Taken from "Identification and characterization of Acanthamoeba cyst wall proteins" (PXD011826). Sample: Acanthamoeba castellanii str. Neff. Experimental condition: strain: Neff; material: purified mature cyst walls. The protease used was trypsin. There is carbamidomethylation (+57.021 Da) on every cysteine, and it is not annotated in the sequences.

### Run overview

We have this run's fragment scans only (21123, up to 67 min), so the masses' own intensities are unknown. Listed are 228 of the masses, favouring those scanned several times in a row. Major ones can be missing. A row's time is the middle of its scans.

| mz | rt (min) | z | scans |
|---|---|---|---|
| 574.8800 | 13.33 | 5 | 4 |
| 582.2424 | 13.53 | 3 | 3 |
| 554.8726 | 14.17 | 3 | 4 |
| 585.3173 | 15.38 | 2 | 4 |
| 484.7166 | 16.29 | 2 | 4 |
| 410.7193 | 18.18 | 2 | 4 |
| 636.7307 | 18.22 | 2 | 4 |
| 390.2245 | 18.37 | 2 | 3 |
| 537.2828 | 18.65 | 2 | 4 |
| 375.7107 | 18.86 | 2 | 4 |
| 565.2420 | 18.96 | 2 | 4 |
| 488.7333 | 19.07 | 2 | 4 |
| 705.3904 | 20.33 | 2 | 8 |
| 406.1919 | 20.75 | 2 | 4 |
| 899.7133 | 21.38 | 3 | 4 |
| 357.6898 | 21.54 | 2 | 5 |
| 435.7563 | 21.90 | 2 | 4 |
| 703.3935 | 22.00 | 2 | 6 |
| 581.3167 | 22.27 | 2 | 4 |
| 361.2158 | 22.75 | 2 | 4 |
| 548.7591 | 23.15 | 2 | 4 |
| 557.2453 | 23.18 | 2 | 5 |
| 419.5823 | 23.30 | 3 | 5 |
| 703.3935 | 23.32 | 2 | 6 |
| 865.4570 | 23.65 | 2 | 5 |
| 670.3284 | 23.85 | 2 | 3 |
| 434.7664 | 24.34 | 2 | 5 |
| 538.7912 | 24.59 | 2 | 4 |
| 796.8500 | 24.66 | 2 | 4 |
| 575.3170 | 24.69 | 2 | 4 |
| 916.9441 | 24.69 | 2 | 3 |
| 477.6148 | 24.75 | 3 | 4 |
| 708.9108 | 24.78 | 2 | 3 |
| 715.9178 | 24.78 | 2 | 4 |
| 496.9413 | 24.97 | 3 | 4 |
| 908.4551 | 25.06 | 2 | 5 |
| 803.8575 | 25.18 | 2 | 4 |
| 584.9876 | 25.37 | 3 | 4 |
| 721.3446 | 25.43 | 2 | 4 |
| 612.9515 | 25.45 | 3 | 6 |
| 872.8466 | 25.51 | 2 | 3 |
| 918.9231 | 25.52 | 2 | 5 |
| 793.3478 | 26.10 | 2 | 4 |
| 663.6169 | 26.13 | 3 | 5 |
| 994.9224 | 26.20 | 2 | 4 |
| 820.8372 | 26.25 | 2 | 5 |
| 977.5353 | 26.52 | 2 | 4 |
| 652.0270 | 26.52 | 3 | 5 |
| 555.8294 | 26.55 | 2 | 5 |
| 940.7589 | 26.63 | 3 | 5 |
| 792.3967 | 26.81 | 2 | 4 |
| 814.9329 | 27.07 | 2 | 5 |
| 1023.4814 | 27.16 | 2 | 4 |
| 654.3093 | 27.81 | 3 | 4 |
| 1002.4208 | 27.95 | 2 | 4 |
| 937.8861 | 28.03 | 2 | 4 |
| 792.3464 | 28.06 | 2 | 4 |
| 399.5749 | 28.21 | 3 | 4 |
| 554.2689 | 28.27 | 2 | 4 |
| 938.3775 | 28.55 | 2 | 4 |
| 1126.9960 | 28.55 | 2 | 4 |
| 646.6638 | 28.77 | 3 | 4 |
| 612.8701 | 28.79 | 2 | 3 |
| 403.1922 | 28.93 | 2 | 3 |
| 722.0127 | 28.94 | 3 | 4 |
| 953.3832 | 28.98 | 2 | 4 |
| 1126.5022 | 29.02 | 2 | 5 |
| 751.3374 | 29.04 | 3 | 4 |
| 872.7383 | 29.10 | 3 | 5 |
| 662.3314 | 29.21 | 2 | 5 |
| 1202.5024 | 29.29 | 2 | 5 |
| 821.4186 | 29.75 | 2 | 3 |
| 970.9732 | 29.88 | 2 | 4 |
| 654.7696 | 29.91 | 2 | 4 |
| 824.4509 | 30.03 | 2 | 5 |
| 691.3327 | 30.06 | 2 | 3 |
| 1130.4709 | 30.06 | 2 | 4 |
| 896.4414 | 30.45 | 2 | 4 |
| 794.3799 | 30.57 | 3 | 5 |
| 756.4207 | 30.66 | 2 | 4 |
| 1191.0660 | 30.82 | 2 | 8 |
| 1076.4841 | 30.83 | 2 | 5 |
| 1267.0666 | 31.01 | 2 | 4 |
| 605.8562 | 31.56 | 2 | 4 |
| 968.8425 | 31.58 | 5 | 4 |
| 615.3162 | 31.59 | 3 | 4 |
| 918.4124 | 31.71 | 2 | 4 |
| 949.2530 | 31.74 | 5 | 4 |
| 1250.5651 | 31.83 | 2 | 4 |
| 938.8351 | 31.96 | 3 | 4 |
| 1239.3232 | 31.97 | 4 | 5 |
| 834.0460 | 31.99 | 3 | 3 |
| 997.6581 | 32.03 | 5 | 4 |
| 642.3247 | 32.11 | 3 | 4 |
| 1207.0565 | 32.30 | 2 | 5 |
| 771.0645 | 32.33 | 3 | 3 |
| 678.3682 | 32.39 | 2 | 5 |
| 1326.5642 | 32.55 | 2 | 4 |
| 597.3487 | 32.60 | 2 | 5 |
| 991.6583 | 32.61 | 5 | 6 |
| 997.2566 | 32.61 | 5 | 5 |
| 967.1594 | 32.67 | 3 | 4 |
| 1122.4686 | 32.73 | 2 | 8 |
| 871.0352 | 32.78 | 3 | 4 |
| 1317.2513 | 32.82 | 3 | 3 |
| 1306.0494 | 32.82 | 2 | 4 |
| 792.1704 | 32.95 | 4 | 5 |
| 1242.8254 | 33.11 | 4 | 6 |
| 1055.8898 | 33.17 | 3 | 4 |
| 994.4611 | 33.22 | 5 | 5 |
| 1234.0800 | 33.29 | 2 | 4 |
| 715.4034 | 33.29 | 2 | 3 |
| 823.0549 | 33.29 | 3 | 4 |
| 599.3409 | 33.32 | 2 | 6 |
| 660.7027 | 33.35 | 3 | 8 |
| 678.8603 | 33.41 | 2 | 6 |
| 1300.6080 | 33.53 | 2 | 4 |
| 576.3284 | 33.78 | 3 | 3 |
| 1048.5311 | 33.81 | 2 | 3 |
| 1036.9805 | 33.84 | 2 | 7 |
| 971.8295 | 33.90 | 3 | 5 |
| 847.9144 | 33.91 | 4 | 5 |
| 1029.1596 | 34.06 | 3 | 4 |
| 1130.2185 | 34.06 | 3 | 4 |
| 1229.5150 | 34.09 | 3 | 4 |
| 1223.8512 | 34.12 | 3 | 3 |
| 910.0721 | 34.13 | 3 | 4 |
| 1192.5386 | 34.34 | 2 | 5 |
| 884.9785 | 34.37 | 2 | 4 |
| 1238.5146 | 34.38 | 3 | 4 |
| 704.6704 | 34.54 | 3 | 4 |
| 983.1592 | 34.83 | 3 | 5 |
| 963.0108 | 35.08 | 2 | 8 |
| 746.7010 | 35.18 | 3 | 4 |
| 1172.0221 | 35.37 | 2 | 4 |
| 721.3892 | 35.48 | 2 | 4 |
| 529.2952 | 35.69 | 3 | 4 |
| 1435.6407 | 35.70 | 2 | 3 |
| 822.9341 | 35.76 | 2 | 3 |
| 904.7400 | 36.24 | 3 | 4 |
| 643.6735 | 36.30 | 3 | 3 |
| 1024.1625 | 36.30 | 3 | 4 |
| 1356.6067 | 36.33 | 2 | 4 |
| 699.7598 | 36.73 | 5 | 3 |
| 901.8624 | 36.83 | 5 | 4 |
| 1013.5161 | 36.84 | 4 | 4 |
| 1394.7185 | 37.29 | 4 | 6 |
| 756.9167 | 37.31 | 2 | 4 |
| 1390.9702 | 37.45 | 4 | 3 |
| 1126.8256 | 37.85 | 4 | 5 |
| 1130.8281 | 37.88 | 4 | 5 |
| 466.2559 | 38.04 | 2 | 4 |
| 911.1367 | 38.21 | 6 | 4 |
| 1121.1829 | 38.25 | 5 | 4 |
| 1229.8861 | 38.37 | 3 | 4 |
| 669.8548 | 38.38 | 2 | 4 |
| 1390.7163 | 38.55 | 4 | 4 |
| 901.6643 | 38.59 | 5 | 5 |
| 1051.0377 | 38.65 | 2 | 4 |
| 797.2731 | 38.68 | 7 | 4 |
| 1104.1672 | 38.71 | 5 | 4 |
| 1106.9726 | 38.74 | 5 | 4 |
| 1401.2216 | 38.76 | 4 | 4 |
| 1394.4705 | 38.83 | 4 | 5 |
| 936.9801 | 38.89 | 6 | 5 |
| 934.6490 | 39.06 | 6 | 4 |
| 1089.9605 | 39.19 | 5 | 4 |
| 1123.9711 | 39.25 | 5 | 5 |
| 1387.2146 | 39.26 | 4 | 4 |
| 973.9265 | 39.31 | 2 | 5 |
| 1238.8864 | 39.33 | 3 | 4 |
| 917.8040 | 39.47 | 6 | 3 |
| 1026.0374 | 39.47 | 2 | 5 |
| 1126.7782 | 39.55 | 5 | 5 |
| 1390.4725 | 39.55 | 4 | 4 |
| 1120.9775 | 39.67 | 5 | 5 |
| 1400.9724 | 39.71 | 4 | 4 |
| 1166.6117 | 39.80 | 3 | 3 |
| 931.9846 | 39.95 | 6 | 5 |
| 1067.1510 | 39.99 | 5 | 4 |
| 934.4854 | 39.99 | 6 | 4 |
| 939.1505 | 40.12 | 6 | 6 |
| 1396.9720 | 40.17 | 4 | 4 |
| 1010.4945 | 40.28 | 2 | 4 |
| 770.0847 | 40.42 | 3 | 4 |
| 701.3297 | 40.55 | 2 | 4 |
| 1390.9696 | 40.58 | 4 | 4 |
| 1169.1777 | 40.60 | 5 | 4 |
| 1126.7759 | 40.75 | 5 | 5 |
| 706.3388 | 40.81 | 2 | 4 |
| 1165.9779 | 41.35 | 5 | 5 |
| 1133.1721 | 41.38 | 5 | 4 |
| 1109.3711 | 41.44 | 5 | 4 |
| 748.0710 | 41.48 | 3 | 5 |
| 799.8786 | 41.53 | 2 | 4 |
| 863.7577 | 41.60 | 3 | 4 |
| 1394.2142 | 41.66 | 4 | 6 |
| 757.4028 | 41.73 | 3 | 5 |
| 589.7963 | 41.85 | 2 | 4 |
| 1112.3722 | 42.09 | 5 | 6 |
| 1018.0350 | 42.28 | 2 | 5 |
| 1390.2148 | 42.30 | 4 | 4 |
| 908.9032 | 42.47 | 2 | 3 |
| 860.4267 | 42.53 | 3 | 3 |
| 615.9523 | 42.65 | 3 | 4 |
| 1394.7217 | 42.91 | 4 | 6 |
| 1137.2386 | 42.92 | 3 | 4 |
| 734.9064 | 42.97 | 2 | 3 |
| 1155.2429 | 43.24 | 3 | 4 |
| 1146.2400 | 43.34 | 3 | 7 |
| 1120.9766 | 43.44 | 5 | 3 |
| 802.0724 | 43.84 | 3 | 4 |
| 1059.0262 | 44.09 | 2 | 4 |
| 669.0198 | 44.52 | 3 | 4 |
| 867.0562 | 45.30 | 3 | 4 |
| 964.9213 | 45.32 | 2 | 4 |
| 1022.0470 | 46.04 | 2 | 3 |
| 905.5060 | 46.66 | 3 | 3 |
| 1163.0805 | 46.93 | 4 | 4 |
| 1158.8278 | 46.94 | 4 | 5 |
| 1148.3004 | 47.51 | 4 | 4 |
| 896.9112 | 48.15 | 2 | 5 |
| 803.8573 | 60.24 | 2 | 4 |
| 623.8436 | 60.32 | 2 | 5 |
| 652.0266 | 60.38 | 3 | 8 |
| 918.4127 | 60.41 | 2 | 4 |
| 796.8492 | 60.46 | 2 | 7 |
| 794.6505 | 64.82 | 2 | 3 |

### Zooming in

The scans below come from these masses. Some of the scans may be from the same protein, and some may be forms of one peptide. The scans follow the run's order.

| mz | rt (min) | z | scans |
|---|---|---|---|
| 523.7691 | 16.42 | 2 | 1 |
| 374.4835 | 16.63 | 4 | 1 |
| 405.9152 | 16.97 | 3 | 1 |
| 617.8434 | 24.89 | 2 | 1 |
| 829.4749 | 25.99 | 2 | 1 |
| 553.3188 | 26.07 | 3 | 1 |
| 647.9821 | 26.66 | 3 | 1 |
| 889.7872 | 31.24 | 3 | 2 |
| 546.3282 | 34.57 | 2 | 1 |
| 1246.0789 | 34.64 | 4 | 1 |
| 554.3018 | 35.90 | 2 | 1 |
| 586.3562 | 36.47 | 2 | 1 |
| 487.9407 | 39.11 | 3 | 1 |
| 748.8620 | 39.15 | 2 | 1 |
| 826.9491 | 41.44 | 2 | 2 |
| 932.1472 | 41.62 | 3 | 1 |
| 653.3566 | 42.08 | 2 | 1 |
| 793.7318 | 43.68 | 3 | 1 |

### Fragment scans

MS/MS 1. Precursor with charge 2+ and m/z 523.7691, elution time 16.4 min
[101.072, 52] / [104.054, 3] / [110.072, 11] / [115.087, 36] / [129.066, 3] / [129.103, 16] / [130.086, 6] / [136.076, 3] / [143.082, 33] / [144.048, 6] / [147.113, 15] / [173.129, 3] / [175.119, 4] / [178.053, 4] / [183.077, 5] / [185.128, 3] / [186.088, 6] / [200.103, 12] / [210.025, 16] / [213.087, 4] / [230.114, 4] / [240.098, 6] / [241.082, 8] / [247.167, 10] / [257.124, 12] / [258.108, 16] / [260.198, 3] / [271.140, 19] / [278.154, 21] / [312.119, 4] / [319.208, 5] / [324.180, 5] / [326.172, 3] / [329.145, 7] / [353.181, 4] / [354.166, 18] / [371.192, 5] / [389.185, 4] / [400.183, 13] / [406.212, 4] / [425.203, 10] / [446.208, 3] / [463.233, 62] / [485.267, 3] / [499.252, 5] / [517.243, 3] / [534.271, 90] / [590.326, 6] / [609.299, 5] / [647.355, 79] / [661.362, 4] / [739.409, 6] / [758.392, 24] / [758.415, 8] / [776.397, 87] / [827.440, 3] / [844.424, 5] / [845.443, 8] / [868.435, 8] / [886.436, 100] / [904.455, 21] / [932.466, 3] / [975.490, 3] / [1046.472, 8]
Assignment: unidentified

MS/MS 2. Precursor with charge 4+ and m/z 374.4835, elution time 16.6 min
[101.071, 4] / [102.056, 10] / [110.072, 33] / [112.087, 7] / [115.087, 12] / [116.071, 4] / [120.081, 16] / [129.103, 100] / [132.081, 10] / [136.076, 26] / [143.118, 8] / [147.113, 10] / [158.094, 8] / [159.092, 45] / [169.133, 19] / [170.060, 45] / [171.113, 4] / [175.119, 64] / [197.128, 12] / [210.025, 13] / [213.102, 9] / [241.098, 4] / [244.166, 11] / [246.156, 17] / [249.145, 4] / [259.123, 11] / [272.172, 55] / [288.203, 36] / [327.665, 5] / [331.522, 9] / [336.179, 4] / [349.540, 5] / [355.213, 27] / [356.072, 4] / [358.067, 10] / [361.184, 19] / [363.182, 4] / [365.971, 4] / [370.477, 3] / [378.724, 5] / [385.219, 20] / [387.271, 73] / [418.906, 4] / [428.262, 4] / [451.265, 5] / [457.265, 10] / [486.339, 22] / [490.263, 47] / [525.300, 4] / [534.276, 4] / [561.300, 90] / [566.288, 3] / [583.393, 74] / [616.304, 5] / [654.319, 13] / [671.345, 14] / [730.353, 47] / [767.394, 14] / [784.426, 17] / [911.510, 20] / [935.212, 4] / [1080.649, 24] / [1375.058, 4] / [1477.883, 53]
Assignment: KRQEELKPVVIR (0.99)
Source protein: RWP-RK domain-containing protein (ACA1_183020, L8H9F5)
Assigned peaks:
[101.071, 4] <Imm-Q> / [102.056, 10] <Imm-E> / [110.072, 33] <n/a> / [112.087, 7] <Imm-R-NH3> / [115.087, 12] <n/a> / [116.071, 4] <n/a> / [120.081, 16] <n/a> / [129.103, 100] <n/a> / [132.081, 10] <n/a> / [136.076, 26] <n/a> / [143.118, 8] <n/a> / [147.113, 10] <n/a> / [158.094, 8] <y1-NH3> / [159.092, 45] <n/a> / [169.133, 19] <n/a> / [170.060, 45] <n/a> / [171.113, 4] <n/a> / [175.119, 64] <y1> / [197.128, 12] <n/a> / [210.025, 13] <n/a> / [213.102, 9] <n/a> / [241.098, 4] <n/a> / [244.166, 11] <n/a> / [246.156, 17] <n/a> / [249.145, 4] <n/a> / [259.123, 11] <n/a> / [272.172, 55] <n/a> / [288.203, 36] <y2> / [327.665, 5] <b5-NH3 2+> / [331.522, 9] <n/a> / [336.179, 4] <b5 2+> / [349.540, 5] <n/a> / [355.213, 27] <n/a> / [356.072, 4] <n/a> / [358.067, 10] <n/a> / [361.184, 19] <n/a> / [363.182, 4] <n/a> / [365.971, 4] <n/a> / [370.477, 3] <n/a> / [378.724, 5] <n/a> / [385.219, 20] <n/a> / [387.271, 73] <y3> / [418.906, 4] <n/a> / [428.262, 4] <n/a> / [451.265, 5] <n/a> / [457.265, 10] <n/a> / [486.339, 22] <y4> / [490.263, 47] <n/a> / [525.300, 4] <n/a> / [534.276, 4] <n/a> / [561.300, 90] <n/a> / [566.288, 3] <n/a> / [583.393, 74] <y5> / [616.304, 5] <n/a> / [654.319, 13] <b5-NH3> / [671.345, 14] <b5> / [730.353, 47] <n/a> / [767.394, 14] <n/a> / [784.426, 17] <b6> / [911.510, 20] <n/a> / [935.212, 4] <n/a> / [1080.649, 24] <n/a> / [1375.058, 4] <n/a> / [1477.883, 53] <n/a>

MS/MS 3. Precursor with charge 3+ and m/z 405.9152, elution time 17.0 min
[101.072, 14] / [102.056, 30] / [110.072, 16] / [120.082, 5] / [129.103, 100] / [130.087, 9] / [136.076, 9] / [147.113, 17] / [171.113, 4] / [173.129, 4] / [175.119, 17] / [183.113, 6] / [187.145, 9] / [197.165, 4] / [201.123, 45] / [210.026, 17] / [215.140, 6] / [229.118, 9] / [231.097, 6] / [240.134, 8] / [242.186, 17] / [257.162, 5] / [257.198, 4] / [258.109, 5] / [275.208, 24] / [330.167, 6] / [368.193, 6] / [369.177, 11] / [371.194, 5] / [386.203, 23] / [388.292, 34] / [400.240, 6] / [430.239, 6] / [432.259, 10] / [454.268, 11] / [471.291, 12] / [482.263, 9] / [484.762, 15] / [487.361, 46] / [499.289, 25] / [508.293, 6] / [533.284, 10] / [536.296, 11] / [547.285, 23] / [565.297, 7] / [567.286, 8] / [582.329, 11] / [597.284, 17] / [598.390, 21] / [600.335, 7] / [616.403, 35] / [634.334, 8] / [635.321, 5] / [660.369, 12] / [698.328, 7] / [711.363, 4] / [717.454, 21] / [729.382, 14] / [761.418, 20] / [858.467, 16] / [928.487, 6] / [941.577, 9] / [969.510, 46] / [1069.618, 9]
Assignment: KQEITEVLKK (0.99)
Source protein: Eukaryotic translation initiation factor 3 subunit K (ACA1_178550, L8GVU4)
Assigned peaks:
[101.072, 14] <Imm-Q> / [102.056, 30] <Imm-E> / [110.072, 16] <n/a> / [120.082, 5] <n/a> / [129.103, 100] <y1-H2O> / [130.087, 9] <y1-NH3> / [136.076, 9] <n/a> / [147.113, 17] <y1> / [171.113, 4] <n/a> / [173.129, 4] <n/a> / [175.119, 17] <n/a> / [183.113, 6] <n/a> / [187.145, 9] <n/a> / [197.165, 4] <n/a> / [201.123, 45] <n/a> / [210.026, 17] <n/a> / [215.140, 6] <n/a> / [229.118, 9] <n/a> / [231.097, 6] <n/a> / [240.134, 8] <b2-NH3> / [242.186, 17] <n/a> / [257.162, 5] <b2> / [257.198, 4] <y2-H2O> / [258.109, 5] <n/a> / [275.208, 24] <y2> / [330.167, 6] <int(TEV)> / [368.193, 6] <b3-H2O> / [369.177, 11] <b3-NH3> / [371.194, 5] <int(QEI)> / [386.203, 23] <b3> / [388.292, 34] <y3> / [400.240, 6] <prec-NH3 3+> / [430.239, 6] <n/a> / [432.259, 10] <n/a> / [454.268, 11] <n/a> / [471.291, 12] <y8-H2O 2+> / [482.263, 9] <b4-NH3> / [484.762, 15] <n/a> / [487.361, 46] <y4> / [499.289, 25] <b4> / [508.293, 6] <n/a> / [533.284, 10] <n/a> / [536.296, 11] <n/a> / [547.285, 23] <n/a> / [565.297, 7] <n/a> / [567.286, 8] <n/a> / [582.329, 11] <b5-H2O> / [597.284, 17] <n/a> / [598.390, 21] <y5-H2O> / [600.335, 7] <b5> / [616.403, 35] <y5> / [634.334, 8] <n/a> / [635.321, 5] <n/a> / [660.369, 12] <n/a> / [698.328, 7] <n/a> / [711.363, 4] <b6-H2O> / [717.454, 21] <y6> / [729.382, 14] <b6> / [761.418, 20] <n/a> / [858.467, 16] <n/a> / [928.487, 6] <n/a> / [941.577, 9] <y8-H2O> / [969.510, 46] <n/a> / [1069.618, 9] <b9>
Likely also present: DLQPTIDKER [z=3] - 175.119 is y1, 229.118 is b2, 432.259 is y3, 547.285 is y4, 660.369 is y5, 761.418 is y6, 858.467 is y7

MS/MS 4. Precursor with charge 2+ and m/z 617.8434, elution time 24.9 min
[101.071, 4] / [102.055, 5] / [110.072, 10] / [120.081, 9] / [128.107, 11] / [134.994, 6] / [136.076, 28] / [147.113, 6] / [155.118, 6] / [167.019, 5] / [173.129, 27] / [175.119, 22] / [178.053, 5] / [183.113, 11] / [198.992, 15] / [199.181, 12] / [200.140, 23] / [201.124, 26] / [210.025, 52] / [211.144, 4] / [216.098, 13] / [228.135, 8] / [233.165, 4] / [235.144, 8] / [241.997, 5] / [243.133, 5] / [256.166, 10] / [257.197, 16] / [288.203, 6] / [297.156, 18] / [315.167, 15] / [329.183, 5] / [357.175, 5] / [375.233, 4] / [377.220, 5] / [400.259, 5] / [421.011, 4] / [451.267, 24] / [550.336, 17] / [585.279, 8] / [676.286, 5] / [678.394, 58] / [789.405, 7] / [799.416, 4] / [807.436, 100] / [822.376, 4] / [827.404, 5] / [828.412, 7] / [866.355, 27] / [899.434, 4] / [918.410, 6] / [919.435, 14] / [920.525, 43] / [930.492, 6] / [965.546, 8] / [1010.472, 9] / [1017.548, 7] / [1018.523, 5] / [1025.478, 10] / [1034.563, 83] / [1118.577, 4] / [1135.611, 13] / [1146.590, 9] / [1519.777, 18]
Assignment: VTNLEQVYIR (0.99)
Source protein: Small nuclear ribonucleoprotein Sm D3 (ACA1_134990, L8GGP1)
Assigned peaks:
[101.071, 4] <Imm-Q> / [102.055, 5] <Imm-E> / [110.072, 10] <n/a> / [120.081, 9] <n/a> / [128.107, 11] <n/a> / [134.994, 6] <n/a> / [136.076, 28] <Imm-Y> / [147.113, 6] <n/a> / [155.118, 6] <n/a> / [167.019, 5] <n/a> / [173.129, 27] <a2> / [175.119, 22] <y1> / [178.053, 5] <n/a> / [183.113, 11] <b2-H2O> / [198.992, 15] <n/a> / [199.181, 12] <n/a> / [200.140, 23] <int(NL-CO)> / [201.124, 26] <b2> / [210.025, 52] <n/a> / [211.144, 4] <n/a> / [216.098, 13] <int(TN)> / [228.135, 8] <int(NL)> / [233.165, 4] <n/a> / [235.144, 8] <n/a> / [241.997, 5] <n/a> / [243.133, 5] <int(LE)> / [256.166, 10] <n/a> / [257.197, 16] <n/a> / [288.203, 6] <y2> / [297.156, 18] <b3-H2O> / [315.167, 15] <b3> / [329.183, 5] <int(TNL)> / [357.175, 5] <int(NLE)> / [375.233, 4] <n/a> / [377.220, 5] <n/a> / [400.259, 5] <n/a> / [421.011, 4] <n/a> / [451.267, 24] <y3> / [550.336, 17] <y4> / [585.279, 8] <n/a> / [676.286, 5] <n/a> / [678.394, 58] <y5> / [789.405, 7] <n/a> / [799.416, 4] <n/a> / [807.436, 100] <y6> / [822.376, 4] <n/a> / [827.404, 5] <n/a> / [828.412, 7] <n/a> / [866.355, 27] <n/a> / [899.434, 4] <n/a> / [918.410, 6] <n/a> / [919.435, 14] <n/a> / [920.525, 43] <y7> / [930.492, 6] <n/a> / [965.546, 8] <n/a> / [1010.472, 9] <n/a> / [1017.548, 7] <n/a> / [1018.523, 5] <n/a> / [1025.478, 10] <n/a> / [1034.563, 83] <y8> / [1118.577, 4] <y9-NH3> / [1135.611, 13] <y9> / [1146.590, 9] <n/a> / [1519.777, 18] <n/a>

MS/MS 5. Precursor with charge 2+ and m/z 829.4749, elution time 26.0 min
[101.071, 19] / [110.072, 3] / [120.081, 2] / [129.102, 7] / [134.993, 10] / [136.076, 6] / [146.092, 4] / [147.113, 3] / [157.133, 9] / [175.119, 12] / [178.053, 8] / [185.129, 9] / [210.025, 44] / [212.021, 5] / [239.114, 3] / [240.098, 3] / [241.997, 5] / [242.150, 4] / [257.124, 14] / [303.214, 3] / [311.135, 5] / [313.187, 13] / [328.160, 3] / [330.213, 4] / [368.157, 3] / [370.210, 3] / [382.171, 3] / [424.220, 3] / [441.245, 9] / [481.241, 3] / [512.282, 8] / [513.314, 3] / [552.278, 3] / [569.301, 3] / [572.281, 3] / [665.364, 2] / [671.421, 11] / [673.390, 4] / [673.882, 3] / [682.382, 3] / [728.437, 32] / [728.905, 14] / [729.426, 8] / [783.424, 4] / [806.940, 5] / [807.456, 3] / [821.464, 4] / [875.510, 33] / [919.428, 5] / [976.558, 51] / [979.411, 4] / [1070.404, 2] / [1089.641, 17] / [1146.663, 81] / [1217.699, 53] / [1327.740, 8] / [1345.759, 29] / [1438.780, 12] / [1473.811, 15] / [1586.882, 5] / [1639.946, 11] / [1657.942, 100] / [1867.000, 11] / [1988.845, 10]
Assignment: ALQQAGLTFGPASLKR (0.99)
Source protein: EF hand domain containing protein (ACA1_059510, L8GVI5)
Assigned peaks:
[101.071, 19] <Imm-Q> / [110.072, 3] <n/a> / [120.081, 2] <Imm-F> / [129.102, 7] <n/a> / [134.993, 10] <n/a> / [136.076, 6] <n/a> / [146.092, 4] <n/a> / [147.113, 3] <n/a> / [157.133, 9] <a2> / [175.119, 12] <y1> / [178.053, 8] <n/a> / [185.129, 9] <b2> / [210.025, 44] <n/a> / [212.021, 5] <n/a> / [239.114, 3] <n/a> / [240.098, 3] <n/a> / [241.997, 5] <n/a> / [242.150, 4] <int(LQ)> / [257.124, 14] <int(QQ)> / [303.214, 3] <y2> / [311.135, 5] <n/a> / [313.187, 13] <b3> / [328.160, 3] <int(QQA)> / [330.213, 4] <n/a> / [368.157, 3] <n/a> / [370.210, 3] <int(LQQ)> / [382.171, 3] <n/a> / [424.220, 3] <b4-NH3> / [441.245, 9] <b4> / [481.241, 3] <n/a> / [512.282, 8] <b5> / [513.314, 3] <n/a> / [552.278, 3] <b6-NH3> / [569.301, 3] <b6> / [572.281, 3] <n/a> / [665.364, 2] <b7-NH3> / [671.421, 11] <y6> / [673.390, 4] <n/a> / [673.882, 3] <n/a> / [682.382, 3] <b7> / [728.437, 32] <y7> / [728.905, 14] <y14-NH3 2+> / [729.426, 8] <n/a> / [783.424, 4] <n/a> / [806.940, 5] <n/a> / [807.456, 3] <n/a> / [821.464, 4] <n/a> / [875.510, 33] <y8> / [919.428, 5] <n/a> / [976.558, 51] <y9> / [979.411, 4] <n/a> / [1070.404, 2] <n/a> / [1089.641, 17] <y10> / [1146.663, 81] <y11> / [1217.699, 53] <y12> / [1327.740, 8] <y13-H2O> / [1345.759, 29] <y13> / [1438.780, 12] <n/a> / [1473.811, 15] <y14> / [1586.882, 5] <n/a> / [1639.946, 11] <n/a> / [1657.942, 100] <prec> / [1867.000, 11] <n/a> / [1988.845, 10] <n/a>

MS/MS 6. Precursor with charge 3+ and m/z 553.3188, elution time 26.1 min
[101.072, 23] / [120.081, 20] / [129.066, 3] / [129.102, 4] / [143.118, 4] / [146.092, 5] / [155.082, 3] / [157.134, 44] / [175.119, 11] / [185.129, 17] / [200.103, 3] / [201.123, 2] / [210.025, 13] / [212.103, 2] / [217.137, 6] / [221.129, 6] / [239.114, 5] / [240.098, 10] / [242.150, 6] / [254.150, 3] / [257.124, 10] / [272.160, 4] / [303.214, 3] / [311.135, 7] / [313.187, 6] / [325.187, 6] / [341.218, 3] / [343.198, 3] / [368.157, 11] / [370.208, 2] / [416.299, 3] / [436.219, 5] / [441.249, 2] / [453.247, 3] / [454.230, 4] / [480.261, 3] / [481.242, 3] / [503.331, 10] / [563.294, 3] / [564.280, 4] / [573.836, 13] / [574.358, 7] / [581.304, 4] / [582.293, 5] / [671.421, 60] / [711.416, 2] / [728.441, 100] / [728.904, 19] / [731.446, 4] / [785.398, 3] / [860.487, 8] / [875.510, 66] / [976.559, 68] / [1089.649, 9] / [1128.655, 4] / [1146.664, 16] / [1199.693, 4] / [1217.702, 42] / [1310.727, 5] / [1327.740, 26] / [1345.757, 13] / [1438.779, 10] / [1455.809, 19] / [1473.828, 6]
Same neutral mass as scan 5, in a different charge state and at about the same time. Shared peaks include that scan's y7, y8, y9, y10, y11, y12, y13 and y14.
Assignment: ALQQAGLTFGPASLKR (0.99)
Source protein: EF hand domain containing protein (ACA1_059510, L8GVI5)
Assigned peaks:
[101.072, 23] <Imm-Q> / [120.081, 20] <Imm-F> / [129.066, 3] <int(AG)> / [129.102, 4] <n/a> / [143.118, 4] <n/a> / [146.092, 5] <n/a> / [155.082, 3] <int(GP)> / [157.134, 44] <a2> / [175.119, 11] <y1> / [185.129, 17] <b2> / [200.103, 3] <int(QA)> / [201.123, 2] <int(SL)> / [210.025, 13] <n/a> / [212.103, 2] <n/a> / [217.137, 6] <n/a> / [221.129, 6] <n/a> / [239.114, 5] <n/a> / [240.098, 10] <n/a> / [242.150, 6] <int(LQ)> / [254.150, 3] <int(GLT-H2O)> / [257.124, 10] <int(QQ)> / [272.160, 4] <int(GLT)> / [303.214, 3] <y2> / [311.135, 7] <n/a> / [313.187, 6] <b3> / [325.187, 6] <n/a> / [341.218, 3] <n/a> / [343.198, 3] <int(AGLT)> / [368.157, 11] <n/a> / [370.208, 2] <int(LQQ)> / [416.299, 3] <y3> / [436.219, 5] <n/a> / [441.249, 2] <b4> / [453.247, 3] <n/a> / [454.230, 4] <n/a> / [480.261, 3] <n/a> / [481.242, 3] <n/a> / [503.331, 10] <y4> / [563.294, 3] <n/a> / [564.280, 4] <n/a> / [573.836, 13] <y11 2+> / [574.358, 7] <n/a> / [581.304, 4] <n/a> / [582.293, 5] <n/a> / [671.421, 60] <y6> / [711.416, 2] <y7-NH3> / [728.441, 100] <y7> / [728.904, 19] <y14-NH3 2+> / [731.446, 4] <n/a> / [785.398, 3] <n/a> / [860.487, 8] <n/a> / [875.510, 66] <y8> / [976.559, 68] <y9> / [1089.649, 9] <y10> / [1128.655, 4] <y11-H2O> / [1146.664, 16] <y11> / [1199.693, 4] <y12-H2O> / [1217.702, 42] <y12> / [1310.727, 5] <n/a> / [1327.740, 26] <y13-H2O> / [1345.757, 13] <y13> / [1438.779, 10] <n/a> / [1455.809, 19] <y14-H2O> / [1473.828, 6] <y14>

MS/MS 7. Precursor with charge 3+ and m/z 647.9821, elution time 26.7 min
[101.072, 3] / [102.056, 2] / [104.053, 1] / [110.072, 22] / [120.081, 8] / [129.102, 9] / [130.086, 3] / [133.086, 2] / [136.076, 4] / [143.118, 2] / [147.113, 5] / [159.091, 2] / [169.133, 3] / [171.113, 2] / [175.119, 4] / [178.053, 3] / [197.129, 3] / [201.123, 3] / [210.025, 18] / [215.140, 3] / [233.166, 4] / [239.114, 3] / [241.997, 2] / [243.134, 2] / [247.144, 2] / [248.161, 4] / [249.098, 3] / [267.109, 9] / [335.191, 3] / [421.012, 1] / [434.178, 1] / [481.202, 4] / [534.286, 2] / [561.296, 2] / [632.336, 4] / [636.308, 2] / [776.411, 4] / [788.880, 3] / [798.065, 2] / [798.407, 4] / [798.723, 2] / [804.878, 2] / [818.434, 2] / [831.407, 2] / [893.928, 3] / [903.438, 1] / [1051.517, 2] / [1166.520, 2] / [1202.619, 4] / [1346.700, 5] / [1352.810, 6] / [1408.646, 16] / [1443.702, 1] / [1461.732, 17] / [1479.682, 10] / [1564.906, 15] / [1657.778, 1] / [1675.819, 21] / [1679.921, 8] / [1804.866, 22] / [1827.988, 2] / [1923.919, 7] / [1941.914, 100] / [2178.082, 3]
Assignment: HEVDDRDWLELAQSTK (0.99)
Source protein: CBS domain containing protein (ACA1_076220, L8GLR1)
Assigned peaks:
[101.072, 3] <Imm-Q> / [102.056, 2] <Imm-E> / [104.053, 1] <n/a> / [110.072, 22] <Imm-H> / [120.081, 8] <n/a> / [129.102, 9] <y1-H2O> / [130.086, 3] <y1-NH3> / [133.086, 2] <n/a> / [136.076, 4] <n/a> / [143.118, 2] <n/a> / [147.113, 5] <y1> / [159.091, 2] <Imm-W> / [169.133, 3] <n/a> / [171.113, 2] <n/a> / [175.119, 4] <n/a> / [178.053, 3] <n/a> / [197.129, 3] <n/a> / [201.123, 3] <n/a> / [210.025, 18] <n/a> / [215.140, 3] <n/a> / [233.166, 4] <n/a> / [239.114, 3] <a2> / [241.997, 2] <n/a> / [243.134, 2] <n/a> / [247.144, 2] <n/a> / [248.161, 4] <y2> / [249.098, 3] <b2-H2O> / [267.109, 9] <b2> / [335.191, 3] <y3> / [421.012, 1] <n/a> / [434.178, 1] <b7 2+> / [481.202, 4] <b4> / [534.286, 2] <y5> / [561.296, 2] <n/a> / [632.336, 4] <n/a> / [636.308, 2] <n/a> / [776.411, 4] <y7> / [788.880, 3] <y13 2+> / [798.065, 2] <n/a> / [798.407, 4] <n/a> / [798.723, 2] <n/a> / [804.878, 2] <n/a> / [818.434, 2] <n/a> / [831.407, 2] <n/a> / [893.928, 3] <y15-H2O 2+> / [903.438, 1] <n/a> / [1051.517, 2] <n/a> / [1166.520, 2] <b9> / [1202.619, 4] <n/a> / [1346.700, 5] <y11> / [1352.810, 6] <n/a> / [1408.646, 16] <b11> / [1443.702, 1] <n/a> / [1461.732, 17] <y12> / [1479.682, 10] <b12> / [1564.906, 15] <n/a> / [1657.778, 1] <n/a> / [1675.819, 21] <y14> / [1679.921, 8] <n/a> / [1804.866, 22] <y15> / [1827.988, 2] <n/a> / [1923.919, 7] <n/a> / [1941.914, 100] <prec> / [2178.082, 3] <n/a>

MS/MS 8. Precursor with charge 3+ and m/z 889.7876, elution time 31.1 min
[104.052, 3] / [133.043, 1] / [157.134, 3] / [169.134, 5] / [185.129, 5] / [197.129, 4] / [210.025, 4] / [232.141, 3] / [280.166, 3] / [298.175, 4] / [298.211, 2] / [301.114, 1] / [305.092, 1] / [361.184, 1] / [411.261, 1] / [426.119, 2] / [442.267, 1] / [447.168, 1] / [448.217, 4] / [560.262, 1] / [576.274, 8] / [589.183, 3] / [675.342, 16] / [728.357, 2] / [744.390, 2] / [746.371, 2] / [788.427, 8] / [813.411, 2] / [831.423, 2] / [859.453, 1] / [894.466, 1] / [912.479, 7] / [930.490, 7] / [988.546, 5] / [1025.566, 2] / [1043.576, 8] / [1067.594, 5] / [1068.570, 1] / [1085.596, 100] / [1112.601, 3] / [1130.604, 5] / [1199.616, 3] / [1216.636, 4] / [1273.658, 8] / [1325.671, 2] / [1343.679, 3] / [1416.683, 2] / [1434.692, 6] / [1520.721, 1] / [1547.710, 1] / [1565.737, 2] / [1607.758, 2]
Assignment: no peptide assigned

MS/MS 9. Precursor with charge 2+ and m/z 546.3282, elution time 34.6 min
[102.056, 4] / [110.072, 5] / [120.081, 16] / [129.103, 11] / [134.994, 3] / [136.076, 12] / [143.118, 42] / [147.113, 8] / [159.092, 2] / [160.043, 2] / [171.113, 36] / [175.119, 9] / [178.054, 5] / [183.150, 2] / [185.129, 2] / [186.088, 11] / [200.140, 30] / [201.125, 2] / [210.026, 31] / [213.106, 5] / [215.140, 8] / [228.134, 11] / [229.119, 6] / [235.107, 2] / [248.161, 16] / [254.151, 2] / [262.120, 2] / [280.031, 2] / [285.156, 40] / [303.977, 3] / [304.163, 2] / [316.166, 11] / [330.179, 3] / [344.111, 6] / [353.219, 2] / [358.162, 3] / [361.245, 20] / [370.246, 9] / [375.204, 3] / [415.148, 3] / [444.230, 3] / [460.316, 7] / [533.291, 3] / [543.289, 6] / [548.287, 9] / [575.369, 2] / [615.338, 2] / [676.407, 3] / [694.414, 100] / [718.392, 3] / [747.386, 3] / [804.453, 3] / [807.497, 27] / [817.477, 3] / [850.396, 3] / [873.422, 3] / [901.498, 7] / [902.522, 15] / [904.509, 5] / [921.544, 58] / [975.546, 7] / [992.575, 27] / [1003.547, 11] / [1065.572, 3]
Assignment: VANIFSVLTK (0.99)
Source protein: Eukaryotic translation initiation factor 3 subunit K (ACA1_178550, L8GVU4)
Assigned peaks:
[102.056, 4] <n/a> / [110.072, 5] <n/a> / [120.081, 16] <Imm-F> / [129.103, 11] <y1-H2O> / [134.994, 3] <n/a> / [136.076, 12] <n/a> / [143.118, 42] <a2> / [147.113, 8] <y1> / [159.092, 2] <n/a> / [160.043, 2] <n/a> / [171.113, 36] <b2> / [175.119, 9] <n/a> / [178.054, 5] <n/a> / [183.150, 2] <n/a> / [185.129, 2] <n/a> / [186.088, 11] <int(AN)> / [200.140, 30] <int(NI-CO)> / [201.125, 2] <n/a> / [210.026, 31] <n/a> / [213.106, 5] <n/a> / [215.140, 8] <int(LT)> / [228.134, 11] <int(NI)> / [229.119, 6] <n/a> / [235.107, 2] <int(FS)> / [248.161, 16] <y2> / [254.151, 2] <n/a> / [262.120, 2] <n/a> / [280.031, 2] <n/a> / [285.156, 40] <b3> / [303.977, 3] <n/a> / [304.163, 2] <n/a> / [316.166, 11] <n/a> / [330.179, 3] <n/a> / [344.111, 6] <n/a> / [353.219, 2] <n/a> / [358.162, 3] <n/a> / [361.245, 20] <y3> / [370.246, 9] <n/a> / [375.204, 3] <int(NIF)> / [415.148, 3] <n/a> / [444.230, 3] <n/a> / [460.316, 7] <y4> / [533.291, 3] <n/a> / [543.289, 6] <n/a> / [548.287, 9] <n/a> / [575.369, 2] <n/a> / [615.338, 2] <n/a> / [676.407, 3] <y6-H2O> / [694.414, 100] <y6> / [718.392, 3] <n/a> / [747.386, 3] <n/a> / [804.453, 3] <n/a> / [807.497, 27] <y7> / [817.477, 3] <n/a> / [850.396, 3] <n/a> / [873.422, 3] <n/a> / [901.498, 7] <n/a> / [902.522, 15] <n/a> / [904.509, 5] <y8-NH3> / [921.544, 58] <y8> / [975.546, 7] <y9-NH3> / [992.575, 27] <y9> / [1003.547, 11] <n/a> / [1065.572, 3] <n/a>

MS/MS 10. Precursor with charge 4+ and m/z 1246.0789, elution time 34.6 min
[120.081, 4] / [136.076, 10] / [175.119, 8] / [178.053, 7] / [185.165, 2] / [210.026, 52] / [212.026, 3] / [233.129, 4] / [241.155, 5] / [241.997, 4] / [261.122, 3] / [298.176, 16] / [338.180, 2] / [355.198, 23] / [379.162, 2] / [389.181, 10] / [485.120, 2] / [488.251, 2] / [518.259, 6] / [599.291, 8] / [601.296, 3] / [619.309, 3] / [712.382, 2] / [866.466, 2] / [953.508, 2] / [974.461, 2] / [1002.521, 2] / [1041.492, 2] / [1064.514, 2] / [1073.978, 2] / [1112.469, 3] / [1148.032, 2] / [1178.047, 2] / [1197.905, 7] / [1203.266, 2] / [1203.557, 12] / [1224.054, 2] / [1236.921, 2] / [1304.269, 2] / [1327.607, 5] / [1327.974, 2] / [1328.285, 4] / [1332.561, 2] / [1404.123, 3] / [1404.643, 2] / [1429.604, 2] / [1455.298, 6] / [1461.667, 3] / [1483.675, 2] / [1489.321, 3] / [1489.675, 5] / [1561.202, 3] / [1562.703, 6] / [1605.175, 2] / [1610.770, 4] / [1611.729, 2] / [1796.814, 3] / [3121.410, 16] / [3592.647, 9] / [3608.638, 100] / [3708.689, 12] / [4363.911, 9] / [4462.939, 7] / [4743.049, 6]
Assignment: unassigned

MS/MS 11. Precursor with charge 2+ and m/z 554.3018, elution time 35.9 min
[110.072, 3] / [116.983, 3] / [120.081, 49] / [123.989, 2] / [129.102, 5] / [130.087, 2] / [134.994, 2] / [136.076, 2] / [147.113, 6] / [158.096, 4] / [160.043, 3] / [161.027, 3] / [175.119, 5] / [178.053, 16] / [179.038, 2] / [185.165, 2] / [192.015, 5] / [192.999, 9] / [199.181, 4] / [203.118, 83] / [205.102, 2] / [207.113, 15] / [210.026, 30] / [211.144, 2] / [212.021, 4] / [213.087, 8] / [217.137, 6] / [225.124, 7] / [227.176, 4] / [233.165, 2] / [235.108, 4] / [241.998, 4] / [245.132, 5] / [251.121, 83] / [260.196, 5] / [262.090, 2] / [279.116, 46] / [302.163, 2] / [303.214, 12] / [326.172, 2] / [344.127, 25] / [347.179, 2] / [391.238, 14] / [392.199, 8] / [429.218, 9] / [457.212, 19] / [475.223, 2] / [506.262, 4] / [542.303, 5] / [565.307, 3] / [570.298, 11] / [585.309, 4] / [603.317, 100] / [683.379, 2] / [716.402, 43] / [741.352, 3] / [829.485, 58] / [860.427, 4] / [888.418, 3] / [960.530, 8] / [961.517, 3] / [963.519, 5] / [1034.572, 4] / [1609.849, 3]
Assignment: FMILPDMLK (0.99)
Source protein: Small nuclear ribonucleoprotein Sm D3 (ACA1_134990, L8GGP1)
Assigned peaks:
[110.072, 3] <n/a> / [116.983, 3] <n/a> / [120.081, 49] <Imm-F> / [123.989, 2] <n/a> / [129.102, 5] <y1-H2O> / [130.087, 2] <y1-NH3> / [134.994, 2] <n/a> / [136.076, 2] <n/a> / [147.113, 6] <y1> / [158.096, 4] <n/a> / [160.043, 3] <n/a> / [161.027, 3] <n/a> / [175.119, 5] <n/a> / [178.053, 16] <n/a> / [179.038, 2] <n/a> / [185.165, 2] <n/a> / [192.015, 5] <n/a> / [192.999, 9] <n/a> / [199.181, 4] <int(IL-CO)> / [203.118, 83] <n/a> / [205.102, 2] <n/a> / [207.113, 15] <n/a> / [210.026, 30] <n/a> / [211.144, 2] <int(LP)> / [212.021, 4] <n/a> / [213.087, 8] <int(PD)> / [217.137, 6] <int(MI-CO)> / [225.124, 7] <n/a> / [227.176, 4] <int(IL)> / [233.165, 2] <n/a> / [235.108, 4] <n/a> / [241.998, 4] <n/a> / [245.132, 5] <int(MI)> / [251.121, 83] <a2> / [260.196, 5] <y2> / [262.090, 2] <n/a> / [279.116, 46] <b2> / [302.163, 2] <y5 2+> / [303.214, 12] <n/a> / [326.172, 2] <int(LPD)> / [344.127, 25] <int(PDM)> / [347.179, 2] <n/a> / [391.238, 14] <y3> / [392.199, 8] <b3> / [429.218, 9] <n/a> / [457.212, 19] <int(LPDM)> / [475.223, 2] <n/a> / [506.262, 4] <y4> / [542.303, 5] <n/a> / [565.307, 3] <n/a> / [570.298, 11] <n/a> / [585.309, 4] <y5-H2O> / [603.317, 100] <y5> / [683.379, 2] <n/a> / [716.402, 43] <y6> / [741.352, 3] <n/a> / [829.485, 58] <y7> / [860.427, 4] <n/a> / [888.418, 3] <n/a> / [960.530, 8] <y8> / [961.517, 3] <n/a> / [963.519, 5] <n/a> / [1034.572, 4] <n/a> / [1609.849, 3] <n/a>

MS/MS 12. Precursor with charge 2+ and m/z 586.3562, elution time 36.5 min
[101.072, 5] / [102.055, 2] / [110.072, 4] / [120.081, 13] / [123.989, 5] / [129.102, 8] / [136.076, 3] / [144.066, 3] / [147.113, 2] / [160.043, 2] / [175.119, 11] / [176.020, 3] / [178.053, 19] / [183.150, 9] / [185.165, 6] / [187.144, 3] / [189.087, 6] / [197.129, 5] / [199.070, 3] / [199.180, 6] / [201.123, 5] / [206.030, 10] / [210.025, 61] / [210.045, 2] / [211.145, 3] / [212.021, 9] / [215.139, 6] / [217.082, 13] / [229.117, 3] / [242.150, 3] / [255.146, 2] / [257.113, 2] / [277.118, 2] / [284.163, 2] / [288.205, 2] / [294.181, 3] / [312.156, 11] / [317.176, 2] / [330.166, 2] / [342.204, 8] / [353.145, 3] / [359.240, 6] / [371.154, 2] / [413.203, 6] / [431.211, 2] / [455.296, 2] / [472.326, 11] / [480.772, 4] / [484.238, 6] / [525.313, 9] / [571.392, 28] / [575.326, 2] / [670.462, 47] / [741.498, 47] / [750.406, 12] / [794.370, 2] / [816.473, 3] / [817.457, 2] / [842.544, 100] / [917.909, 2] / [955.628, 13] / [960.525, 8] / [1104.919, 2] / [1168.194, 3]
Assignment: DTITAVVLALR (0.99)
Source protein: CBS domain containing protein (ACA1_076220, L8GLR1)
Assigned peaks:
[101.072, 5] <n/a> / [102.055, 2] <n/a> / [110.072, 4] <n/a> / [120.081, 13] <n/a> / [123.989, 5] <n/a> / [129.102, 8] <n/a> / [136.076, 3] <n/a> / [144.066, 3] <n/a> / [147.113, 2] <n/a> / [160.043, 2] <n/a> / [175.119, 11] <y1> / [176.020, 3] <n/a> / [178.053, 19] <n/a> / [183.150, 9] <n/a> / [185.165, 6] <n/a> / [187.144, 3] <int(TI-CO)> / [189.087, 6] <a2> / [197.129, 5] <int(TI-H2O)> / [199.070, 3] <b2-H2O> / [199.180, 6] <n/a> / [201.123, 5] <n/a> / [206.030, 10] <n/a> / [210.025, 61] <n/a> / [210.045, 2] <n/a> / [211.145, 3] <n/a> / [212.021, 9] <n/a> / [215.139, 6] <int(TI)> / [217.082, 13] <b2> / [229.117, 3] <n/a> / [242.150, 3] <n/a> / [255.146, 2] <n/a> / [257.113, 2] <n/a> / [277.118, 2] <n/a> / [284.163, 2] <n/a> / [288.205, 2] <y2> / [294.181, 3] <n/a> / [312.156, 11] <b3-H2O> / [317.176, 2] <n/a> / [330.166, 2] <b3> / [342.204, 8] <n/a> / [353.145, 3] <n/a> / [359.240, 6] <y3> / [371.154, 2] <n/a> / [413.203, 6] <b4-H2O> / [431.211, 2] <b4> / [455.296, 2] <y4-NH3> / [472.326, 11] <y4> / [480.772, 4] <n/a> / [484.238, 6] <b5-H2O> / [525.313, 9] <n/a> / [571.392, 28] <y5> / [575.326, 2] <n/a> / [670.462, 47] <y6> / [741.498, 47] <y7> / [750.406, 12] <n/a> / [794.370, 2] <n/a> / [816.473, 3] <n/a> / [817.457, 2] <n/a> / [842.544, 100] <y8> / [917.909, 2] <n/a> / [955.628, 13] <y9> / [960.525, 8] <n/a> / [1104.919, 2] <n/a> / [1168.194, 3] <n/a>

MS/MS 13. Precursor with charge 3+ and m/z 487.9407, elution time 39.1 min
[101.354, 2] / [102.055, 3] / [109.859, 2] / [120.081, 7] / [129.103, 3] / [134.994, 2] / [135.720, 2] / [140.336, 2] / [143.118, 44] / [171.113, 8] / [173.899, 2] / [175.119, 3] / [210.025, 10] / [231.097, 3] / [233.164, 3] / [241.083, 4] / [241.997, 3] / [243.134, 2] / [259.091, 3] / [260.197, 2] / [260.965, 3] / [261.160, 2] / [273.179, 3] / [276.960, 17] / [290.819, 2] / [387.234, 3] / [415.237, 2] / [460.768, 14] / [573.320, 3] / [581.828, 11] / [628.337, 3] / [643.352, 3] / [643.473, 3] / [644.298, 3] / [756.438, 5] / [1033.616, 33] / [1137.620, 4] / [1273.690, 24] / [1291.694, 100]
Assignment: GLEELFLDLTRR (0.99)
Source protein: Rasrelated protein Rab-21, putative (ACA1_218470, L8GRC8)
Assigned peaks:
[101.354, 2] <n/a> / [102.055, 3] <Imm-E> / [109.859, 2] <n/a> / [120.081, 7] <Imm-F> / [129.103, 3] <n/a> / [134.994, 2] <n/a> / [135.720, 2] <n/a> / [140.336, 2] <n/a> / [143.118, 44] <a2> / [171.113, 8] <b2> / [173.899, 2] <n/a> / [175.119, 3] <y1> / [210.025, 10] <n/a> / [231.097, 3] <int(EE-CO)> / [233.164, 3] <int(LF-CO)> / [241.083, 4] <int(EE-H2O)> / [241.997, 3] <n/a> / [243.134, 2] <int(LE)> / [259.091, 3] <int(EE)> / [260.197, 2] <n/a> / [260.965, 3] <n/a> / [261.160, 2] <int(LF)> / [273.179, 3] <y4 2+> / [276.960, 17] <n/a> / [290.819, 2] <n/a> / [387.234, 3] <y6 2+> / [415.237, 2] <y3-NH3> / [460.768, 14] <y7 2+> / [573.320, 3] <y9-NH3 2+> / [581.828, 11] <y9 2+> / [628.337, 3] <n/a> / [643.352, 3] <y5-NH3> / [643.473, 3] <n/a> / [644.298, 3] <n/a> / [756.438, 5] <y6-NH3> / [1033.616, 33] <y8> / [1137.620, 4] <n/a> / [1273.690, 24] <y10-H2O> / [1291.694, 100] <y10>

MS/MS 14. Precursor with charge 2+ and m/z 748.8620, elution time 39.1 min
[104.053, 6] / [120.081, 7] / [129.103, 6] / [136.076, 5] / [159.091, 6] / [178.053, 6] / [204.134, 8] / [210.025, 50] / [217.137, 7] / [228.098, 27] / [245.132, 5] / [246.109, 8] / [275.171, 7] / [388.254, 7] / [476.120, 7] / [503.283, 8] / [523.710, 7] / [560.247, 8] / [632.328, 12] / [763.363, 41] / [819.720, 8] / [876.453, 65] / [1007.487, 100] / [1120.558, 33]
Assignment: ASSMLMLMEDLAGK (0.99)
Source protein: UBA/TS-N domain containing protein (ACA1_256380, L8GF49)
Assigned peaks:
[104.053, 6] <Imm-M> / [120.081, 7] <n/a> / [129.103, 6] <y1-H2O> / [136.076, 5] <n/a> / [159.091, 6] <n/a> / [178.053, 6] <n/a> / [204.134, 8] <y2> / [210.025, 50] <n/a> / [217.137, 7] <int(ML-CO)> / [228.098, 27] <b3-H2O> / [245.132, 5] <int(ML)> / [246.109, 8] <b3> / [275.171, 7] <y3> / [388.254, 7] <y4> / [476.120, 7] <n/a> / [503.283, 8] <y5> / [523.710, 7] <n/a> / [560.247, 8] <n/a> / [632.328, 12] <y6> / [763.363, 41] <y7> / [819.720, 8] <n/a> / [876.453, 65] <y8> / [1007.487, 100] <y9> / [1120.558, 33] <y10>

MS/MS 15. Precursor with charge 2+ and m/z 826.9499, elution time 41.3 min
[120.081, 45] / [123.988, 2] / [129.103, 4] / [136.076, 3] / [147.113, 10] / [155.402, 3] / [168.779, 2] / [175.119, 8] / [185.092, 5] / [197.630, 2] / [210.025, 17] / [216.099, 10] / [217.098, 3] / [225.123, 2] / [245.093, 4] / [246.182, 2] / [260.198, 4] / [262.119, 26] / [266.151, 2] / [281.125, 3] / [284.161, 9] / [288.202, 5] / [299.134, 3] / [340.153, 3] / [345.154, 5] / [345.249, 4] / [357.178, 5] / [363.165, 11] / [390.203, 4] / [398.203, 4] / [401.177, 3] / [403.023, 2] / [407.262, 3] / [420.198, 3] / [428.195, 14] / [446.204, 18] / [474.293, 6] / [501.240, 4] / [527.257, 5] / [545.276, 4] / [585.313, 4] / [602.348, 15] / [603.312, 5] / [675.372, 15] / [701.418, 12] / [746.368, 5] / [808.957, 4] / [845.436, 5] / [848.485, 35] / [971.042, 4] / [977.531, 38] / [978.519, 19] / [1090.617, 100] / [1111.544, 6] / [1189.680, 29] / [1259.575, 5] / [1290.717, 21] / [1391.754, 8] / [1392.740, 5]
Assignment: no confident match

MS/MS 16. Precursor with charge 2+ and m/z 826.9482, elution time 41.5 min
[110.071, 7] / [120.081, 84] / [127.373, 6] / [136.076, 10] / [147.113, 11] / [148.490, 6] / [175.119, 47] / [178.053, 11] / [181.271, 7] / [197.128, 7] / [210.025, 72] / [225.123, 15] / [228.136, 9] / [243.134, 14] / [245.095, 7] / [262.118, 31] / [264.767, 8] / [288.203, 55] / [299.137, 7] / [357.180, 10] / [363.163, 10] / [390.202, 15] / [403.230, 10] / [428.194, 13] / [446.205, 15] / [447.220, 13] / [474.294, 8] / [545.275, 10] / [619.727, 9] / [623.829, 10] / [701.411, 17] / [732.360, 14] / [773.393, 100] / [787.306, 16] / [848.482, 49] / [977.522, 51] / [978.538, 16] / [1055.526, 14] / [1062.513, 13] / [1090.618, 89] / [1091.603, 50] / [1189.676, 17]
Assignment: unknown

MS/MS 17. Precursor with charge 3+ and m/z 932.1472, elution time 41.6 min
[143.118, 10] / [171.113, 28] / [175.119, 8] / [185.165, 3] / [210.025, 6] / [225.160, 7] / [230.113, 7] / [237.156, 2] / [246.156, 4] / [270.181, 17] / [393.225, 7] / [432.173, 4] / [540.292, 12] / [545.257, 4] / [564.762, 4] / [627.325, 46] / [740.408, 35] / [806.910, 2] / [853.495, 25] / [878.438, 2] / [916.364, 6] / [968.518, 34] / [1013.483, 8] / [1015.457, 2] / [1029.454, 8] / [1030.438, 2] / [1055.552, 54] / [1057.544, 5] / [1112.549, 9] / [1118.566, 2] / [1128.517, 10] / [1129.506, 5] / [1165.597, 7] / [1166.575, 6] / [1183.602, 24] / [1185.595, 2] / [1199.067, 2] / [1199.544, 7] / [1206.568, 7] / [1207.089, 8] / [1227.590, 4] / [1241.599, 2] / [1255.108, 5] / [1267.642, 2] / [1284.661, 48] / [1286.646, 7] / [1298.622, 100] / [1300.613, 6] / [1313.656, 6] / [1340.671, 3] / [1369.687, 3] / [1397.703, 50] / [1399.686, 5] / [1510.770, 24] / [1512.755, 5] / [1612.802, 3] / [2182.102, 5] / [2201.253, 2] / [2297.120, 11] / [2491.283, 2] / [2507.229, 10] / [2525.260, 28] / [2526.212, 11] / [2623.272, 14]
Assignment: VAVLDDEDRVADVLTQSDLISFFAR (0.99)
Source protein: CBS domain containing protein (ACA1_076220, L8GLR1)
Assigned peaks:
[143.118, 10] <a2> / [171.113, 28] <b2> / [175.119, 8] <y1> / [185.165, 3] <n/a> / [210.025, 6] <n/a> / [225.160, 7] <n/a> / [230.113, 7] <int(TQ)> / [237.156, 2] <n/a> / [246.156, 4] <y2> / [270.181, 17] <b3> / [393.225, 7] <y3> / [432.173, 4] <int(TQSD)> / [540.292, 12] <y4> / [545.257, 4] <n/a> / [564.762, 4] <n/a> / [627.325, 46] <y5> / [740.408, 35] <y6> / [806.910, 2] <n/a> / [853.495, 25] <y7> / [878.438, 2] <n/a> / [916.364, 6] <n/a> / [968.518, 34] <y8> / [1013.483, 8] <b9> / [1015.457, 2] <n/a> / [1029.454, 8] <n/a> / [1030.438, 2] <n/a> / [1055.552, 54] <y9> / [1057.544, 5] <n/a> / [1112.549, 9] <b10> / [1118.566, 2] <n/a> / [1128.517, 10] <n/a> / [1129.506, 5] <n/a> / [1165.597, 7] <b11-H2O> / [1166.575, 6] <b11-NH3> / [1183.602, 24] <b11> / [1185.595, 2] <n/a> / [1199.067, 2] <n/a> / [1199.544, 7] <n/a> / [1206.568, 7] <n/a> / [1207.089, 8] <n/a> / [1227.590, 4] <n/a> / [1241.599, 2] <n/a> / [1255.108, 5] <n/a> / [1267.642, 2] <y11-NH3> / [1284.661, 48] <y11> / [1286.646, 7] <n/a> / [1298.622, 100] <b12> / [1300.613, 6] <n/a> / [1313.656, 6] <n/a> / [1340.671, 3] <n/a> / [1369.687, 3] <a13> / [1397.703, 50] <b13> / [1399.686, 5] <n/a> / [1510.770, 24] <b14> / [1512.755, 5] <n/a> / [1612.802, 3] <n/a> / [2182.102, 5] <y19> / [2201.253, 2] <n/a> / [2297.120, 11] <y20> / [2491.283, 2] <n/a> / [2507.229, 10] <y22-H2O> / [2525.260, 28] <y22> / [2526.212, 11] <n/a> / [2623.272, 14] <n/a>

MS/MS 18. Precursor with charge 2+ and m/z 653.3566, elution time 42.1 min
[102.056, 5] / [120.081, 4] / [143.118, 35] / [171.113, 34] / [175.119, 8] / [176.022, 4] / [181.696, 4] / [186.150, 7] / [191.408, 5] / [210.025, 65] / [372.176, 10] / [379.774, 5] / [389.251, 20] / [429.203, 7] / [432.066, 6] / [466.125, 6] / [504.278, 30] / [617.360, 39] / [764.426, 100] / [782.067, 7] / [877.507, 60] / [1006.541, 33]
Compared with scan 13, the neutral mass is about 156.10 Da lighter. Recurring here: that scan's b2 and y1. Shifted by that mass: that scan's y8 to 877.507 (y7 here).
Assignment: GLEELFLDLTR (0.99)
Source protein: Rasrelated protein Rab-21, putative (ACA1_218470, L8GRC8)
Assigned peaks:
[102.056, 5] <Imm-E> / [120.081, 4] <Imm-F> / [143.118, 35] <a2> / [171.113, 34] <b2> / [175.119, 8] <y1> / [176.022, 4] <n/a> / [181.696, 4] <n/a> / [186.150, 7] <n/a> / [191.408, 5] <n/a> / [210.025, 65] <n/a> / [372.176, 10] <int(LEE)> / [379.774, 5] <n/a> / [389.251, 20] <y3> / [429.203, 7] <b4> / [432.066, 6] <n/a> / [466.125, 6] <n/a> / [504.278, 30] <y4> / [617.360, 39] <y5> / [764.426, 100] <y6> / [782.067, 7] <n/a> / [877.507, 60] <y7> / [1006.541, 33] <n/a>

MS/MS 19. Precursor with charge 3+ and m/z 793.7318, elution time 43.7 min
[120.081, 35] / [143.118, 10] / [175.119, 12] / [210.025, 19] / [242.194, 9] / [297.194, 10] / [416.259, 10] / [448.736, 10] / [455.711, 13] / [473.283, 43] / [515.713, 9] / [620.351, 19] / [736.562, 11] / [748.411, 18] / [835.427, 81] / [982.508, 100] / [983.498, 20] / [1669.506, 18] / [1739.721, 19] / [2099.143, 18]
Assignment: GLPEDATIDSVEAVFSQFGAVAR (0.90)
Source protein: RNA binding motif containing protein (ACA1_076860, L8GM55)
Assigned peaks:
[120.081, 35] <Imm-F> / [143.118, 10] <a2> / [175.119, 12] <y1> / [210.025, 19] <n/a> / [242.194, 9] <n/a> / [297.194, 10] <n/a> / [416.259, 10] <y4> / [448.736, 10] <n/a> / [455.711, 13] <n/a> / [473.283, 43] <y5> / [515.713, 9] <n/a> / [620.351, 19] <y6> / [736.562, 11] <n/a> / [748.411, 18] <y7> / [835.427, 81] <n/a> / [982.508, 100] <y9> / [983.498, 20] <n/a> / [1669.506, 18] <n/a> / [1739.721, 19] <n/a> / [2099.143, 18] <n/a>

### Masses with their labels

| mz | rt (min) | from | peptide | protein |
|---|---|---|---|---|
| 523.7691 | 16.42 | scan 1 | unknown | - |
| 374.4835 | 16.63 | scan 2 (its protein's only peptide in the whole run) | KRQEELKPVVIR | RWP-RK domain-containing protein (L8H9F5) (rests on one peptide) |
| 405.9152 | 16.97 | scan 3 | KQEITEVLKK | Eukaryotic translation initiation factor 3 subunit K (L8GVU4) |
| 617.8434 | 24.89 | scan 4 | VTNLEQVYIR | Small nuclear ribonucleoprotein Sm D3 (L8GGP1) |
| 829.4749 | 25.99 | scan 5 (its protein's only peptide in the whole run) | ALQQAGLTFGPASLKR | EF hand domain containing protein (L8GVI5) (rests on one peptide) |
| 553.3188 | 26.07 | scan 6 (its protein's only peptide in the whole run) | ALQQAGLTFGPASLKR | EF hand domain containing protein (L8GVI5) (rests on one peptide) |
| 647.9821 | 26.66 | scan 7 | HEVDDRDWLELAQSTK | CBS domain containing protein (L8GLR1) |
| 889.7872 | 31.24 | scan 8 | unknown | - |
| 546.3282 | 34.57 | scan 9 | VANIFSVLTK | Eukaryotic translation initiation factor 3 subunit K (L8GVU4) |
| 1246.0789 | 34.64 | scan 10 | unknown | - |
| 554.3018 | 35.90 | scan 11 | FMILPDMLK | Small nuclear ribonucleoprotein Sm D3 (L8GGP1) |
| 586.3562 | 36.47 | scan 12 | DTITAVVLALR | CBS domain containing protein (L8GLR1) |
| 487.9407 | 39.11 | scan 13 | GLEELFLDLTRR | Rasrelated protein Rab-21, putative (L8GRC8) |
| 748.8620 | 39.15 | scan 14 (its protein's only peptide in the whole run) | ASSMLMLMEDLAGK | UBA/TS-N domain containing protein (L8GF49) (rests on one peptide) |
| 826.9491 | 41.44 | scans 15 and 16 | unknown | - |
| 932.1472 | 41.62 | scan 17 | VAVLDDEDRVADVLTQSDLISFFAR | CBS domain containing protein (L8GLR1) |
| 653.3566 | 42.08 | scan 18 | GLEELFLDLTR | Rasrelated protein Rab-21, putative (L8GRC8) |
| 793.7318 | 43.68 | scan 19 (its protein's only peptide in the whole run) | GLPEDATIDSVEAVFSQFGAVAR | RNA binding motif containing protein (L8GM55) (rests on one peptide) |

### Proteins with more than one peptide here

- Scans 3 and 9: 2 peptides of Eukaryotic translation initiation factor 3 subunit K (ACA1_178550, L8GVU4). These scans cover residues 6-15 and 210-219 of its 219 residues.
- Scans 4 and 11: 2 peptides of Small nuclear ribonucleoprotein Sm D3 (ACA1_134990, L8GGP1). These scans cover residues 55-64 and 70-78 of its 136 residues.
- Scans 7, 12 and 17: 3 peptides of CBS domain containing protein (ACA1_076220, L8GLR1). These scans cover residues 26-41, 150-160 and 171-195 of its 297 residues.
- Scans 13 and 18: 2 peptides of Rasrelated protein Rab-21, putative (ACA1_218470, L8GRC8). These scans cover residues 75-86 of its 123 residues.